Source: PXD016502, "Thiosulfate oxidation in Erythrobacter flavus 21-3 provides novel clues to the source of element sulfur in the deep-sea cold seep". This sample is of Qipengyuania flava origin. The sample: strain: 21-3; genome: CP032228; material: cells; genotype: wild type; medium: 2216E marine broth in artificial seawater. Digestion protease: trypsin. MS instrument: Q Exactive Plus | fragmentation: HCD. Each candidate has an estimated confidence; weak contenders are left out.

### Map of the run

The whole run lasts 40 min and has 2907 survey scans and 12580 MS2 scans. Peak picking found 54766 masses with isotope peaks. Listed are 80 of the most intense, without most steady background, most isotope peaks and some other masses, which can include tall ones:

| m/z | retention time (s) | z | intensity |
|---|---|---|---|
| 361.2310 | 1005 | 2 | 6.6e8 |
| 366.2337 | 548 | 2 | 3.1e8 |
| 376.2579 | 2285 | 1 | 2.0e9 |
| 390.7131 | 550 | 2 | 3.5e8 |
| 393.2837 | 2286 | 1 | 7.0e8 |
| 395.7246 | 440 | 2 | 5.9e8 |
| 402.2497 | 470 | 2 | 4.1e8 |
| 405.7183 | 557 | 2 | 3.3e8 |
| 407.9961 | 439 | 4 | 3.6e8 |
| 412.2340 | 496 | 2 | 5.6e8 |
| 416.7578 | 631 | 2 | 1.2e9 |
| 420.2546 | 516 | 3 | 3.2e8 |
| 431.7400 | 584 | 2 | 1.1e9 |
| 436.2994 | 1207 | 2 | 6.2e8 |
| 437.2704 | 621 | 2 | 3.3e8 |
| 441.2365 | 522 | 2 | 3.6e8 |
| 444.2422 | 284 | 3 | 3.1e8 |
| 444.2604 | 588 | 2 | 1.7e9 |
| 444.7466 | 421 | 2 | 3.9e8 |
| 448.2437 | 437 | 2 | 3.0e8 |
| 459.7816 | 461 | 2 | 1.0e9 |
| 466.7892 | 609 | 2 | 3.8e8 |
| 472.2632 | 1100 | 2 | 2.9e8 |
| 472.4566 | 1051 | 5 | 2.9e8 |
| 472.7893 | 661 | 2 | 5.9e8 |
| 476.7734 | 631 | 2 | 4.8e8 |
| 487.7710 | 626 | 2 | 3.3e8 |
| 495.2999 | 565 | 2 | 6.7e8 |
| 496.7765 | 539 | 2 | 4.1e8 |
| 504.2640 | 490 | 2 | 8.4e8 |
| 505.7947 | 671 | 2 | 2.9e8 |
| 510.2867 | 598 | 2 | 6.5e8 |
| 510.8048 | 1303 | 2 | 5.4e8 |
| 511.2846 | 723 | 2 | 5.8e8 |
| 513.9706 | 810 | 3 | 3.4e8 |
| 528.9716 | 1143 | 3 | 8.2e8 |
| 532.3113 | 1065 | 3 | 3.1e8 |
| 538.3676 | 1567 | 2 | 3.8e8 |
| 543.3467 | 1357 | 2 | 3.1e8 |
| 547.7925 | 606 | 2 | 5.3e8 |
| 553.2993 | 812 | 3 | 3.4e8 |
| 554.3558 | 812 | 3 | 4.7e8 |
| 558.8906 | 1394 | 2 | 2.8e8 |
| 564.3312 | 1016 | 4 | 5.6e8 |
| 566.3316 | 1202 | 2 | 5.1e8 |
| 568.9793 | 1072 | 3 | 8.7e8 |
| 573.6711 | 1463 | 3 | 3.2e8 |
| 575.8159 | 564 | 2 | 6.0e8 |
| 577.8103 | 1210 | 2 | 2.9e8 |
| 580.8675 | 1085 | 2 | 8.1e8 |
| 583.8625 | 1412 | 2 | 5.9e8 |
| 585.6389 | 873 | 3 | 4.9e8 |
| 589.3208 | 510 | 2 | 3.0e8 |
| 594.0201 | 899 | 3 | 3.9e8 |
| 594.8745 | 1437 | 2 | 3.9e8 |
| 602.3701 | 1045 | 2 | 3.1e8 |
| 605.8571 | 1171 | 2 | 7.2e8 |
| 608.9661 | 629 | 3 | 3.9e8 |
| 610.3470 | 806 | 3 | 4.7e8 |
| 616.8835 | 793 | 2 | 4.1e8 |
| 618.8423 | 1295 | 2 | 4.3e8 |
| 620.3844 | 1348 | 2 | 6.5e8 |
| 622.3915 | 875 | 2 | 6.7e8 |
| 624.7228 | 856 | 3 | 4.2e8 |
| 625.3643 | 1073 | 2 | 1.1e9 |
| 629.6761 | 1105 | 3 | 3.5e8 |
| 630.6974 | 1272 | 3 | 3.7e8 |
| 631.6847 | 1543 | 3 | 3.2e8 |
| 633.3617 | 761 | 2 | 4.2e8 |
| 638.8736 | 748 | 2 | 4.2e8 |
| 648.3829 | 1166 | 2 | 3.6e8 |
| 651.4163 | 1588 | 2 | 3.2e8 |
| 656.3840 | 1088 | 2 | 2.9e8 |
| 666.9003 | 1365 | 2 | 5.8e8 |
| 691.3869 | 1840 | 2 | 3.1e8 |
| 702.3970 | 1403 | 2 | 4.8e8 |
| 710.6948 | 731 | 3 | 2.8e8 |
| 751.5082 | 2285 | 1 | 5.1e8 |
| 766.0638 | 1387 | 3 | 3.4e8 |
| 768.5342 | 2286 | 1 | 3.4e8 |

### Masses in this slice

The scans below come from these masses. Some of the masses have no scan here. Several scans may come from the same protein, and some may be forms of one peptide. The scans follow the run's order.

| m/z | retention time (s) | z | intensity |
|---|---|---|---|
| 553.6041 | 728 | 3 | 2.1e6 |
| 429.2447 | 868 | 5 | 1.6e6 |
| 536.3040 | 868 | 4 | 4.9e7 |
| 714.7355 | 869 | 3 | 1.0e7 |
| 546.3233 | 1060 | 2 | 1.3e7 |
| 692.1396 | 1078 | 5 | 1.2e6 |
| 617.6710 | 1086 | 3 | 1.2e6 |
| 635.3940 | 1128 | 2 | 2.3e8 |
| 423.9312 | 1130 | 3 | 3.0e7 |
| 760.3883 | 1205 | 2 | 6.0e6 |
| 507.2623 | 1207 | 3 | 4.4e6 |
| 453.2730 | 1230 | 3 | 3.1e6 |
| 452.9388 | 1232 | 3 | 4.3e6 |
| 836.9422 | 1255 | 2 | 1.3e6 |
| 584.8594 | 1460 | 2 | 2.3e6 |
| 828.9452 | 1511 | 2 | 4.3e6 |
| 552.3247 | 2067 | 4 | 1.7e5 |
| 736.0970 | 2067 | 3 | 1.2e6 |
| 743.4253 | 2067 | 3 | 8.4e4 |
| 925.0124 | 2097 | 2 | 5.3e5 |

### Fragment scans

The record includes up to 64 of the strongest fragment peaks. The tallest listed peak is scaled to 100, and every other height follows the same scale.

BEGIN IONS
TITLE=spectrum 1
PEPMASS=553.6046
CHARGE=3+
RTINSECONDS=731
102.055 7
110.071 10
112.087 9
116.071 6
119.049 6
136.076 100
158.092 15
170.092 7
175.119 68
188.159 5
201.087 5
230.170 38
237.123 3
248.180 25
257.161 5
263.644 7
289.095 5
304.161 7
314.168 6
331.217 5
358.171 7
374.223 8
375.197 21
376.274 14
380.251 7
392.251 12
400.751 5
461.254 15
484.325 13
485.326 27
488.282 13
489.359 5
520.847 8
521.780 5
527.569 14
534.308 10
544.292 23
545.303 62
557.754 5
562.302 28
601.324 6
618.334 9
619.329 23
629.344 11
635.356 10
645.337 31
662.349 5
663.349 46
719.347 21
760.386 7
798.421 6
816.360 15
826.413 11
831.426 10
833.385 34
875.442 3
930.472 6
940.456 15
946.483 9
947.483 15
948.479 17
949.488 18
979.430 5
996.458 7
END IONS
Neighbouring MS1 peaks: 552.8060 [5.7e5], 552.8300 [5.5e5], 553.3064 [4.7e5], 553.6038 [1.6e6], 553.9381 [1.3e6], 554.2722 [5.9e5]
Best candidate: not identified

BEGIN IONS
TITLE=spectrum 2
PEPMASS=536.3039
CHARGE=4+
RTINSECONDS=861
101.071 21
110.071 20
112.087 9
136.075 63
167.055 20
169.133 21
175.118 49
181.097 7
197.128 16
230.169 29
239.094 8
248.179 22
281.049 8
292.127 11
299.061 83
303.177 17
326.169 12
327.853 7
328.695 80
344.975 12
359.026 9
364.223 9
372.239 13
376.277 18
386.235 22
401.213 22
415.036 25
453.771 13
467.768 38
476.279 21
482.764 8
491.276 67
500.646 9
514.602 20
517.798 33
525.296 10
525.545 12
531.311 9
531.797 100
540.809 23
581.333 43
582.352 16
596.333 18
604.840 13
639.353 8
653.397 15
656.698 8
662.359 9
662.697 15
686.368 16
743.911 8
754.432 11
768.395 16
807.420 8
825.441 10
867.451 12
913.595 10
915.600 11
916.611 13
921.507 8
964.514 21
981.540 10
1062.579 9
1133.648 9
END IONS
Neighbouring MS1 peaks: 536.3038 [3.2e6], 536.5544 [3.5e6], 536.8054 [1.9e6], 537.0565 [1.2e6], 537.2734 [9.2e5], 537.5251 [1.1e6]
Best candidate: (tmt)-RVGGATYQVPVEVRPER
Estimated confidence: 0.90
Protein: Small ribosomal subunit protein uS7 (rpsG, A0A222EY10, Qipengyuania flava)
Peak identities: imm. Q 101.071; imm. R-NH3 112.087; imm. Y 136.075; int VP-CO 169.133; y1 175.118; int VP 197.128; whole tag 230.169; int YQ 292.127; int PVE 326.169; y8+++ 327.853; y5++ 328.695; b6++ 386.235; y3 401.213; b7++ 467.768; y8-NH3++ 482.764; y8++ 491.276; b8++ 531.797; y9++ 540.809; b9++ 581.333; b4-NH3 582.352; y10++ 604.840; y5-NH3 639.353; b5-NH3 653.397; b16+++ 656.698; y11++ 686.368; b12++ 743.911; b6-NH3 754.432; y6-NH3 768.395; y8-NH3 964.514; y8 981.540; b8 1062.579

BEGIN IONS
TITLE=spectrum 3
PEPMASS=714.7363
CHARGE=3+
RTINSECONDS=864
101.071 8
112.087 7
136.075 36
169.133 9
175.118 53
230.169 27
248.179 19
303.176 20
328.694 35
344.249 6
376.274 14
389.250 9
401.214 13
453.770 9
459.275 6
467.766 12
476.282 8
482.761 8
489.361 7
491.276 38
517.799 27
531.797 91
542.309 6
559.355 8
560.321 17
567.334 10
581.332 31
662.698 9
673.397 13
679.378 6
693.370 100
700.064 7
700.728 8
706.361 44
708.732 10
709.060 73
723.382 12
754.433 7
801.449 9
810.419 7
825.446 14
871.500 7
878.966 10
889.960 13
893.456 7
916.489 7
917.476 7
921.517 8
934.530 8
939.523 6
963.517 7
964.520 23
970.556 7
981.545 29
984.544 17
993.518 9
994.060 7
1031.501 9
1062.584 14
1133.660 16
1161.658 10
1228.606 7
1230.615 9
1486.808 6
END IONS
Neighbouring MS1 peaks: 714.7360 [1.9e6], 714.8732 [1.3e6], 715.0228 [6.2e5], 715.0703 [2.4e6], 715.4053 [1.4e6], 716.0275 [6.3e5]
Same neutral mass as scan 2, at another charge and at about the same time. Shared peaks include that scan's b8, b8++, b9++, y1, y3, y5++, y8 and y8++.
Best candidate: (tmt)-RVGGATYQVPVEVRPER
Estimated confidence: 0.90
Protein: Small ribosomal subunit protein uS7 (rpsG, A0A222EY10, Qipengyuania flava)
Peak identities: imm. Q 101.071; imm. R-NH3 112.087; imm. Y 136.075; y1 175.118; whole tag 230.169; y5++ 328.694; y3 401.214; b7++ 467.766; y8-NH3++ 482.761; y8++ 491.276; b8++ 531.797; b9++ 581.332; precursor-H2O+++ 708.732; precursor-NH3+++ 709.060; b6-NH3 754.433; b14++ 871.500; y16++ 878.966; b7 934.530; y8-NH3 964.520; y8 981.545; b16++ 984.544; b8 1062.584; a9 1133.660; b9 1161.658; b12 1486.808

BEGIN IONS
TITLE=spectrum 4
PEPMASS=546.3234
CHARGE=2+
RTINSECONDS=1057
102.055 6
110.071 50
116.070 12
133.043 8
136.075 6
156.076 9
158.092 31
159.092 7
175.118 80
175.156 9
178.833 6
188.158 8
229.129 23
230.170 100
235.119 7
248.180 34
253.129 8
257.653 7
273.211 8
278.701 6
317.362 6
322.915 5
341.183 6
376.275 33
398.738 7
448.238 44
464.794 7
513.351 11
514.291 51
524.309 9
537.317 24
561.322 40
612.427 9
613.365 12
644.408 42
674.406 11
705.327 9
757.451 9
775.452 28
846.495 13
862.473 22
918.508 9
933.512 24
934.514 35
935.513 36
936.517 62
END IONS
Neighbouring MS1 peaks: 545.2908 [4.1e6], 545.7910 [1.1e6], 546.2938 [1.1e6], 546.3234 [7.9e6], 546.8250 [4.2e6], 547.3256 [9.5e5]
Best candidate: (tmt)-W(diox)LITAAR
Estimated confidence: 0.90
Protein: Small ribosomal subunit protein uS7 (rpsG, A0A222EY10, Qipengyuania flava)
Peak identities: y1-NH3 158.092; imm. W 159.092; y1 175.118; y2-NH3 229.129; whole tag 230.170; y5-NH3++ 257.653; b1 448.238; precursor-H2O++ 537.317; b2 561.322; y6 644.408; b3 674.406; b4 775.452; b5 846.495

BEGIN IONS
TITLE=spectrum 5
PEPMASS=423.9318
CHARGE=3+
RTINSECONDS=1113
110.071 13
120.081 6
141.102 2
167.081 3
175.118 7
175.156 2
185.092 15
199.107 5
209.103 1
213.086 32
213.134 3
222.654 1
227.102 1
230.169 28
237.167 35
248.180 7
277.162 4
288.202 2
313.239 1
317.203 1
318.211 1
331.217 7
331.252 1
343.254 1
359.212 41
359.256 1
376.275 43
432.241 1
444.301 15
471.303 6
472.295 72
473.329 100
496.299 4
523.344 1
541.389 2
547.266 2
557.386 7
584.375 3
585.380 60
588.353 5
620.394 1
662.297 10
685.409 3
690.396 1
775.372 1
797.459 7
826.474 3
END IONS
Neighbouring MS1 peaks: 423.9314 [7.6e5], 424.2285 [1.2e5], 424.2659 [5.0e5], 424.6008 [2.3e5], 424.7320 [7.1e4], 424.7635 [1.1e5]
Best candidate: (tmt)-EILPDPK(tmt)
Estimated confidence: 0.99
Protein: Small ribosomal subunit protein uS7 (rpsG, A0A222EY10, Qipengyuania flava)
Peak identities: int PD-CO 185.092; int PD 213.086; whole tag 230.169; y2++ 237.167; a1 331.217; b1 359.212; y1 376.275; a2 444.301; b2 472.295; y2 473.329; a3 557.386; b3 585.380; y3 588.353; y4 685.409; b5 797.459

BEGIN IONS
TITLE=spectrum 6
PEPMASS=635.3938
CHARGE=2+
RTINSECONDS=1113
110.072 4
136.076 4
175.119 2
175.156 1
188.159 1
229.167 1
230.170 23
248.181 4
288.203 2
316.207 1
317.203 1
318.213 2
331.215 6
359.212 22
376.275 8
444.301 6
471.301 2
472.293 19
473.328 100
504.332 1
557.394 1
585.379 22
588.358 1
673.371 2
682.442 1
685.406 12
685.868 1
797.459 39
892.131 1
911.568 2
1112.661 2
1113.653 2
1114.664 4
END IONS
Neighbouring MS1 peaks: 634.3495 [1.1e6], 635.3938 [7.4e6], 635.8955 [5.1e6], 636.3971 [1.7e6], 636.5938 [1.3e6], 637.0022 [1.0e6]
Same neutral mass as scan 5, in a different charge state and at about the same time. Recurring here: that scan's b1, b2, b3, b5, y1, y2, y3 and y4.
Best candidate: (tmt)-EILPDPK(tmt)
Estimated confidence: 0.99
Protein: Small ribosomal subunit protein uS7 (rpsG, A0A222EY10, Qipengyuania flava)
Peak identities: whole tag 230.170; a1 331.215; b1 359.212; y1 376.275; a2 444.301; b2 472.293; y2 473.328; b3 585.379; y3 588.358; y4 685.406; b5 797.459; y6 911.568

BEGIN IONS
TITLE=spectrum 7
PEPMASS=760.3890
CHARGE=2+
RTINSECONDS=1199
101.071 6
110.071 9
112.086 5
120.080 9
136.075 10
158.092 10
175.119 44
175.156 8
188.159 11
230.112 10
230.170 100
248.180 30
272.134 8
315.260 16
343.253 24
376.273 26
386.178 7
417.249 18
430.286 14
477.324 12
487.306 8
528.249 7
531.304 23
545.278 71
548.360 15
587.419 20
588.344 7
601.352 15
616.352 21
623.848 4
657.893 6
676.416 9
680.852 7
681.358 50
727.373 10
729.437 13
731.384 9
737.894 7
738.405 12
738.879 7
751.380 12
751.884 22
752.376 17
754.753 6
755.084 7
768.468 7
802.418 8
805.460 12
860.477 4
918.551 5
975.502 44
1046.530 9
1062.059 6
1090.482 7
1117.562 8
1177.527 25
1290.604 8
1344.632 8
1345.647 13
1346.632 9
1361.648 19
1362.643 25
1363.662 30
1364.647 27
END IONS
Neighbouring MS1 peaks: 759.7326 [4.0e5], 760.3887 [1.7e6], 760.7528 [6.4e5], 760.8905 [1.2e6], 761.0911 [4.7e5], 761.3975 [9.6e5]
Best candidate: (tmt)-LSGELMDAANNR
Estimated confidence: 0.99
Protein: Small ribosomal subunit protein uS7 (rpsG, A0A222EY10, Qipengyuania flava)
Peak identities: imm. R-NH3 112.086; y1-NH3 158.092; y1 175.119; whole tag 230.170; y2-NH3 272.134; a1 315.260; b1 343.253; y3-NH3 386.178; b2 430.286; b3 487.306; y5-NH3 528.249; y5 545.278; b4 616.352; b5 729.437; precursor-H2O++ 751.380; precursor-NH3++ 751.884; b6 860.477; b7 975.502; b8 1046.530; y10 1090.482; b9 1117.562; y11 1177.527; b11 1345.647

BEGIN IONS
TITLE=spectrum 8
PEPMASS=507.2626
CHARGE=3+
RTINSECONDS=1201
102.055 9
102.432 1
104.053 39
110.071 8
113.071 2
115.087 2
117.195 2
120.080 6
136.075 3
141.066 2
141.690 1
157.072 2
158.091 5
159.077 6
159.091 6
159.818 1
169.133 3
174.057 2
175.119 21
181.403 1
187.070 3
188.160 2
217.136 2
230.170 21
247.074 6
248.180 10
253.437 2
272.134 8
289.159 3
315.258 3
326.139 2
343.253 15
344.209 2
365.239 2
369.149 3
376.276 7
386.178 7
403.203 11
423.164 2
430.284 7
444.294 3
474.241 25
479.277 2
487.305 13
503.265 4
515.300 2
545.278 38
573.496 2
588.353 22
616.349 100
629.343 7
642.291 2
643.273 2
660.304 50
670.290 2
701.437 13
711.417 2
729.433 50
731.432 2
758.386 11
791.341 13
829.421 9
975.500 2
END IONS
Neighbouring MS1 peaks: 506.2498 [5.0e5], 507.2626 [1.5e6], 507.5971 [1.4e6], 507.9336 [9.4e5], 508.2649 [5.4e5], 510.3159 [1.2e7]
The same neutral mass as scan 7, in a different charge state and at about the same time. Recurring here: that scan's b1, b2, b3, b4, b5, b7, y1 and y5.
Best candidate: (tmt)-LSGELMDAANNR
Estimated confidence: 0.99
Protein: Small ribosomal subunit protein uS7 (rpsG, A0A222EY10, Qipengyuania flava)
Peak identities: imm. E 102.055; imm. M 104.053; y1-NH3 158.091; int GE-CO 159.077; y1 175.119; int GE 187.070; whole tag 230.170; int MD 247.074; y2-NH3 272.134; y2 289.159; a1 315.258; b1 343.253; y3-NH3 386.178; y3 403.203; b2 430.284; y4 474.241; b3 487.305; y5 545.278; a4 588.353; b4 616.349; y6-H2O 642.291; y6-NH3 643.273; y6 660.304; a5 701.437; b5-H2O 711.417; b5 729.433; y7 791.341; b7 975.500

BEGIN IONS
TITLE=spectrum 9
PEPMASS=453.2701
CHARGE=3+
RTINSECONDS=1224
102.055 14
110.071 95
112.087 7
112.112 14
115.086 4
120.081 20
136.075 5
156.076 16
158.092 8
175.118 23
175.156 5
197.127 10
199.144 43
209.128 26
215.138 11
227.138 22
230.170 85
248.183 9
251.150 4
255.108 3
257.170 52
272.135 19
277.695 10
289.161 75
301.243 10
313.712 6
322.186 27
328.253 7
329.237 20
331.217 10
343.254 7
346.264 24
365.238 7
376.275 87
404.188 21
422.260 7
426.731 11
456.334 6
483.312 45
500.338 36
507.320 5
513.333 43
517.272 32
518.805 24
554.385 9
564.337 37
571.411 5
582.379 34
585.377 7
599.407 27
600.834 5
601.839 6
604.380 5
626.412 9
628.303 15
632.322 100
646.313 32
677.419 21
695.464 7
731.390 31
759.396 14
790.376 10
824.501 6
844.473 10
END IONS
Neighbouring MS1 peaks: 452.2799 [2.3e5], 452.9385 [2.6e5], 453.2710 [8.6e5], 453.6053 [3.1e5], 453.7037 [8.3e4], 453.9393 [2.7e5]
Best candidate: (tmt)-TWDVLHK(tmt) at M+1
Estimated confidence: 0.85
Protein: VWA domain-containing protein (D0Y83_10630, A0A5P6NCH3, Qipengyuania flava)
Peak identities: imm. H 110.071; whole tag 230.170; y2++ 257.170; y3++ 313.712; b1 331.217; y1 376.275; y2 513.333; y3 626.412; b3 632.322; b4 731.390; b5 844.473

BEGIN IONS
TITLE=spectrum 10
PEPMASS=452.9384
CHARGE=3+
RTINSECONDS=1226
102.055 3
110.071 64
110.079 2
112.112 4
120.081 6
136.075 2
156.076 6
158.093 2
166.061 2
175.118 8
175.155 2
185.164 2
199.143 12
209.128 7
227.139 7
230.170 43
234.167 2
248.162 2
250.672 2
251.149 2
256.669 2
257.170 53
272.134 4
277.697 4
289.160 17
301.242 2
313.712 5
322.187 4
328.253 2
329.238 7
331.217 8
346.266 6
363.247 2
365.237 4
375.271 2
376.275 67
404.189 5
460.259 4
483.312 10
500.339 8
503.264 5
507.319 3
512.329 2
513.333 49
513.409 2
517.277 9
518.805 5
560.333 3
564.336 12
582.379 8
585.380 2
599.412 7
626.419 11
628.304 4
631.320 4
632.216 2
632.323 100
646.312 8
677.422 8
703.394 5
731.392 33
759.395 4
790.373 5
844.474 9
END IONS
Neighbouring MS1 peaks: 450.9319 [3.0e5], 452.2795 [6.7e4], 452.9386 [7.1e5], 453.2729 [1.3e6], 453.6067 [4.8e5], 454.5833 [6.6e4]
Best candidate: (tmt)-TWDVLHK(tmt)
Estimated confidence: 0.98
Protein: VWA domain-containing protein (D0Y83_10630, A0A5P6NCH3, Qipengyuania flava)
Peak identities: imm. H 110.071; whole tag 230.170; int LH 251.149; y2++ 257.170; y3++ 313.712; b1 331.217; y4++ 363.247; y1 376.275; y2 513.333; y3 626.419; b3 632.323; a4 703.394; b4 731.392; b5 844.474

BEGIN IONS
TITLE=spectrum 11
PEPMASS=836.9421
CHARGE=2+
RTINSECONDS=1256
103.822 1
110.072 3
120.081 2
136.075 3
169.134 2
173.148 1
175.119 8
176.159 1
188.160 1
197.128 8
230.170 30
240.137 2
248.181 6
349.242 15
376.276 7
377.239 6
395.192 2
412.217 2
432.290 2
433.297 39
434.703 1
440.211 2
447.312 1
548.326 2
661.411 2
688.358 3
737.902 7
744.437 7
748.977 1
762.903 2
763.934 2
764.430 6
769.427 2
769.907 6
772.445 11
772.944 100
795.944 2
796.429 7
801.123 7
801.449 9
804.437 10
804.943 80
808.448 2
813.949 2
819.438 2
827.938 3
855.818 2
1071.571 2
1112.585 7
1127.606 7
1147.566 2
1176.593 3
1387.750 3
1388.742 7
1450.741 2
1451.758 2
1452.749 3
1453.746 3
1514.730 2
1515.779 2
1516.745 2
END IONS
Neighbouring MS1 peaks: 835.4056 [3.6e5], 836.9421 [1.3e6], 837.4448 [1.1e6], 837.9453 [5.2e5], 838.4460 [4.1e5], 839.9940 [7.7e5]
Best candidate: (tmt)-FM(ox)NNLM(ox)LDGK(tmt)
Estimated confidence: 0.99
Protein: Small ribosomal subunit protein uS7 (rpsG, A0A222EY10, Qipengyuania flava)
Peak identities: imm. F 120.081; whole tag 230.170; a1 349.242; y1 376.276; b1 377.239; y2 433.297; y3 548.326; y4 661.411; b5-CH4SO 801.449; precursor-CH4SO++ 804.943; y5 808.448; precursor-H2O++ 827.938; b8-CH4SO 1176.593

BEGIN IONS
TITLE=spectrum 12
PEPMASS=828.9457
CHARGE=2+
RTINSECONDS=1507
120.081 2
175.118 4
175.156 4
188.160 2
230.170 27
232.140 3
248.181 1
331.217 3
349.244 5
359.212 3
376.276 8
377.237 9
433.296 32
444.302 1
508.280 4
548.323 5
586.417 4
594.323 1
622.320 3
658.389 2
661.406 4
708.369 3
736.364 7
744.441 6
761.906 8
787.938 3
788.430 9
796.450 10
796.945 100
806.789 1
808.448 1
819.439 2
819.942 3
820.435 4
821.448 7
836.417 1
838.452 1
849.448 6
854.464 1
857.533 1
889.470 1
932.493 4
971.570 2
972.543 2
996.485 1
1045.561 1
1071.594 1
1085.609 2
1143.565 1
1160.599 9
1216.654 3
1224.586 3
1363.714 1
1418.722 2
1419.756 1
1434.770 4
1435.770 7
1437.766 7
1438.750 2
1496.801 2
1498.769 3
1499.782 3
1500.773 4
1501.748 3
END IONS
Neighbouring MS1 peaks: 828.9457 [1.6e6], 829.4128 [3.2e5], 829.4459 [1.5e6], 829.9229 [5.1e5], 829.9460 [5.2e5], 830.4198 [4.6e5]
Against scan 11, this peptide measures about 15.99 Da lighter. Recurring here: that scan's b1, y1, y2, y3, y4 and y5.
Best candidate: (tmt)-FMNNLM(ox)LDGK(tmt)
Estimated confidence: 0.99
Protein: Small ribosomal subunit protein uS7 (rpsG, A0A222EY10, Qipengyuania flava)
Peak identities: imm. F 120.081; whole tag 230.170; a1 349.244; y1 376.276; b1 377.237; y2 433.296; b2 508.280; y3 548.323; a3 594.323; b3 622.320; y4 661.406; a4 708.369; b4 736.364; y5-CH4SO 744.441; precursor-CH4SO++ 796.945; y5 808.448; precursor-H2O++ 819.942; precursor-NH3++ 820.435; a5 821.448; b5 849.448; y6-CH4SO 857.533; y7-CH4SO 971.570; b6 996.485; y8-CH4SO 1085.609; b8-CH4SO 1160.599; y9-CH4SO 1216.654; b8 1224.586

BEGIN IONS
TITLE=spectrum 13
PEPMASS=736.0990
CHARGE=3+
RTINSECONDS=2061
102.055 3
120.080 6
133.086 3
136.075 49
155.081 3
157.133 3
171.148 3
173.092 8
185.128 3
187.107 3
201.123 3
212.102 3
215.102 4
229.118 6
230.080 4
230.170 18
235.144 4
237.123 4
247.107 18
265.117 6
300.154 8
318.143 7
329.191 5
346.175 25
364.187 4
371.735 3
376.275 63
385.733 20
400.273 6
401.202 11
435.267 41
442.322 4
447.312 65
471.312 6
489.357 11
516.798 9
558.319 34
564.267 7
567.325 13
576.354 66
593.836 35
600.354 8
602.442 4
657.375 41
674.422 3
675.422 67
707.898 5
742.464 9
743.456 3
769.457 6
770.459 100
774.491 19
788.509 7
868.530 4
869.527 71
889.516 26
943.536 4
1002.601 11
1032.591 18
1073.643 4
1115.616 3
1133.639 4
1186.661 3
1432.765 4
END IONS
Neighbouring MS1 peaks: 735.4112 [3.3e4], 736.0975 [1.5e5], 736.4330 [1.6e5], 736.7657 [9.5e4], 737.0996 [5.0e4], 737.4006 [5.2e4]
Best candidate: (tmt)-AVAEGIVYTALDVVEAK(tmt)
Estimated confidence: 0.90
Protein: Small ribosomal subunit protein uS7 (rpsG, A0A222EY10, Qipengyuania flava)
Peak identities: imm. E 102.055; imm. Y 136.075; int TA-H2O 155.081; int AL-CO 157.133; int TA 173.092; int AL 185.128; int DV-CO 187.107; int LD-CO 201.123; int DV 215.102; int LD 229.118; whole tag 230.170; int YT-CO 237.123; int YT-H2O 247.107; int YT 265.117; int VAE 300.154; int VYT-H2O 346.175; int VYT 364.187; y1 376.275; b2 400.273; int TALD 401.202; y2 447.312; b3 471.312; y3 576.354; b4 600.354; b5 657.375; y4 675.422; a6 742.464; b6 770.459; y5 774.491; b7 869.527; y6 889.516; y7 1002.601; b8 1032.591; y8 1073.643; b9 1133.639; b10-H2O 1186.661

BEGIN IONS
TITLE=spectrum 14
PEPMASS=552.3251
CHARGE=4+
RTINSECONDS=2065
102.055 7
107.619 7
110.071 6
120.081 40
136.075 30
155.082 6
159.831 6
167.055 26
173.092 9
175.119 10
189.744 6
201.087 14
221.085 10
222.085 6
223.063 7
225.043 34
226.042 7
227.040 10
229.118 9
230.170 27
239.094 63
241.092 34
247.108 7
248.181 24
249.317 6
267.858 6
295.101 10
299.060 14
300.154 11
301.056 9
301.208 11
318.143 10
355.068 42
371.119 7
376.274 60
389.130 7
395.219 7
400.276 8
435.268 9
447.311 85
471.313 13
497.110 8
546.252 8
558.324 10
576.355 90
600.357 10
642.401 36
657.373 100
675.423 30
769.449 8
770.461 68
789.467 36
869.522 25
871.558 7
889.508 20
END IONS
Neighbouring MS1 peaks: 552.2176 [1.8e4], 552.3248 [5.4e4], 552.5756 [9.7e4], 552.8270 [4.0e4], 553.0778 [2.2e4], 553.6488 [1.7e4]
Same neutral mass as scan 13, in a different charge state and at about the same time. Recurring here: scan 13's b5, b6, b7, y1, y2, y3, y4 and y6.
Best candidate: (tmt)-AVAEGIVYTALDVVEAK(tmt)
Estimated confidence: 0.99
Protein: Small ribosomal subunit protein uS7 (rpsG, A0A222EY10, Qipengyuania flava)
Peak identities: imm. E 102.055; imm. Y 136.075; int TA-H2O 155.082; int TA 173.092; int AE 201.087; int LD 229.118; whole tag 230.170; int VAE 300.154; b1 301.208; y1 376.274; b2 400.276; y2 447.311; b3 471.313; y3 576.355; b4 600.357; b5 657.373; y4 675.423; b6 770.461; b7 869.522; y6 889.508

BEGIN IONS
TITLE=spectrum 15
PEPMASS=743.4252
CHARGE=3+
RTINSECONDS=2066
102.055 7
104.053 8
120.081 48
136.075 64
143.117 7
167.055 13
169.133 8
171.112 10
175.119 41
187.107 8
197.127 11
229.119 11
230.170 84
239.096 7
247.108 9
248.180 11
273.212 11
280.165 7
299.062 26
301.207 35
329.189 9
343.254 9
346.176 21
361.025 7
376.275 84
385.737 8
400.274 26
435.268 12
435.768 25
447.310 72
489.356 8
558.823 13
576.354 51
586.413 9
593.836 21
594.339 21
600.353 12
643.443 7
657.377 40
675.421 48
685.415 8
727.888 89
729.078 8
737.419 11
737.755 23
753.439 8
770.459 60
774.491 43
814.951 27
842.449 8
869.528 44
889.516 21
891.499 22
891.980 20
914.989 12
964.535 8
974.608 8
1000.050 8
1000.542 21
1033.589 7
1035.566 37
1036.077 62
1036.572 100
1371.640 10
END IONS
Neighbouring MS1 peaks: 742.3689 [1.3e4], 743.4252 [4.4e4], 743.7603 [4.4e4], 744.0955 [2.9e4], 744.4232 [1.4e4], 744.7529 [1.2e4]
Against scan 13, this peptide measures about 21.98 Da heavier. Shared peaks include that scan's b5, b6, b7, y1, y2, y3, y4 and y5.
Best candidate: (tmt)-AVAEGIVYTALDVVEAK(tmt) plus a sodium ion in place of a proton (+21.982 Da), site not determined
Estimated confidence: 0.90
Protein: Small ribosomal subunit protein uS7 (rpsG, A0A222EY10, Qipengyuania flava)
Peak identities: imm. E 102.055; imm. Y 136.075; int VA-CO 143.117; int VA 171.112; int VE 229.119; whole tag 230.170; a1 273.212; y3-NH3++ 280.165; b1 301.207; y1 376.275; b2 400.274; y2 447.310; y3 576.354; b4 600.353; b5 657.377; y4 675.421; precursor-H2O+++ 737.419; precursor-NH3+++ 737.755; b6 770.459; y5 774.491; y13++ 814.951; b7 869.528; y15++ 914.989; y16++ 964.535

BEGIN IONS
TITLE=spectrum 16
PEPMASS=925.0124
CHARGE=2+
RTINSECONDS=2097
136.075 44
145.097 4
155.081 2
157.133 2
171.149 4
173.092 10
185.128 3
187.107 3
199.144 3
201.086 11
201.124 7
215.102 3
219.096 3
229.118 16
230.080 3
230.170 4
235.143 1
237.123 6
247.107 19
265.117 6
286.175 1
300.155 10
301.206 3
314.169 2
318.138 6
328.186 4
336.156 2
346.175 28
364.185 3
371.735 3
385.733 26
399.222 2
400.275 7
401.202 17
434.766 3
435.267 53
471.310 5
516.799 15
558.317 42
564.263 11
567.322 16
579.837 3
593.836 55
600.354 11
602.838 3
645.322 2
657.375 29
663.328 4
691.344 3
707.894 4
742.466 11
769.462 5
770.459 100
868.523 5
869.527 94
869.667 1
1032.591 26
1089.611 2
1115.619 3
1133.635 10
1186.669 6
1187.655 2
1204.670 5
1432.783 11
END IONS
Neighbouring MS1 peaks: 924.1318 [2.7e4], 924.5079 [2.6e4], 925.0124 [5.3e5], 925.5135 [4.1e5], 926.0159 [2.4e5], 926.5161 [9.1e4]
Compared with scan 14, this peptide measures about 357.26 Da lighter. Recurring here: that scan's b1, b2, b3, b4, b5, b6 and b7. Shifted by that mass: scan 14's y3 to 219.096 (y2 here).
Best candidate: (tmt)-AVAEGIVYTALDVVEA
Estimated confidence: 0.99
Protein: Small ribosomal subunit protein uS7 (rpsG, A0A222EY10, Qipengyuania flava)
Peak identities: imm. Y 136.075; int TA-CO 145.097; int TA-H2O 155.081; int AL-CO 157.133; int VV-CO 171.149; int TA 173.092; int AL 185.128; int DV-CO 187.107; int VV 199.144; y2-H2O 201.086; int LD-CO 201.124; int DV 215.102; y2 219.096; int LD 229.118; whole tag 230.170; int YT-CO 237.123; int YT-H2O 247.107; int YT 265.117; int TAL 286.175; y3-H2O 300.155; b1 301.206; int DVV 314.169; int LDV 328.186; int YTA 336.156; int VYT-H2O 346.175; int VYT 364.185; y4-H2O 399.222; b2 400.275; int TALD 401.202; b3 471.310; b4 600.354; b5 657.375; a6 742.466; b6 770.459; b7 869.527; b8 1032.591; b9-H2O 1115.619; b9 1133.635; b10-H2O 1186.669; b10 1204.670; b12 1432.783

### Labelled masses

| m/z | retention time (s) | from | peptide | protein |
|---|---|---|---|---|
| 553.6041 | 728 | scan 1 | unlabelled | - |
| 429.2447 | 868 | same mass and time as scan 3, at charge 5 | (tmt)-RVGGATYQVPVEVRPER | rpsG |
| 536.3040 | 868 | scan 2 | (tmt)-RVGGATYQVPVEVRPER | rpsG |
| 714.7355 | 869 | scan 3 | (tmt)-RVGGATYQVPVEVRPER | rpsG |
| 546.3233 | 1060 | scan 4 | (tmt)-W(diox)LITAAR | rpsG |
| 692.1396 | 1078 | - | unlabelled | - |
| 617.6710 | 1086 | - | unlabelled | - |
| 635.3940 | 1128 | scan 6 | (tmt)-EILPDPK(tmt) | rpsG |
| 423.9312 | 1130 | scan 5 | (tmt)-EILPDPK(tmt) | rpsG |
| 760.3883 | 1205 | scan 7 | (tmt)-LSGELMDAANNR | rpsG |
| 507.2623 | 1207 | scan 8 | (tmt)-LSGELMDAANNR | rpsG |
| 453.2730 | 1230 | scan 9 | (tmt)-TWDVLHK(tmt) at M+1 | VWA domain-containing protein (A0A5P6NCH3) |
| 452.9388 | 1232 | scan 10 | (tmt)-TWDVLHK(tmt) | VWA domain-containing protein (A0A5P6NCH3) |
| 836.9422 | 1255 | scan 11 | (tmt)-FM(ox)NNLM(ox)LDGK(tmt) | rpsG |
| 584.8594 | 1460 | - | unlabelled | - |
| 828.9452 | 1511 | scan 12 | (tmt)-FMNNLM(ox)LDGK(tmt) | rpsG |
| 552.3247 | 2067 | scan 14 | (tmt)-AVAEGIVYTALDVVEAK(tmt) | rpsG |
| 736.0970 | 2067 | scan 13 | (tmt)-AVAEGIVYTALDVVEAK(tmt) | rpsG |
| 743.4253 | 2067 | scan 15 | (tmt)-AVAEGIVYTALDVVEAK(tmt) + a sodium ion in place of a proton (+21.982 Da) (site open) | rpsG |
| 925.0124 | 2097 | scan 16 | (tmt)-AVAEGIVYTALDVVEA | rpsG |

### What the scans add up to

- Scans 2, 3, 4, 5, 6, 7, 8, 11, 12, 13, 14, 15 and 16: 7 peptides of Small ribosomal subunit protein uS7 (rpsG, A0A222EY10, Qipengyuania flava). These scans cover residues 11-17, 26-35, 37-53, 79-95, 103-109 and 120-131 of its 156 residues.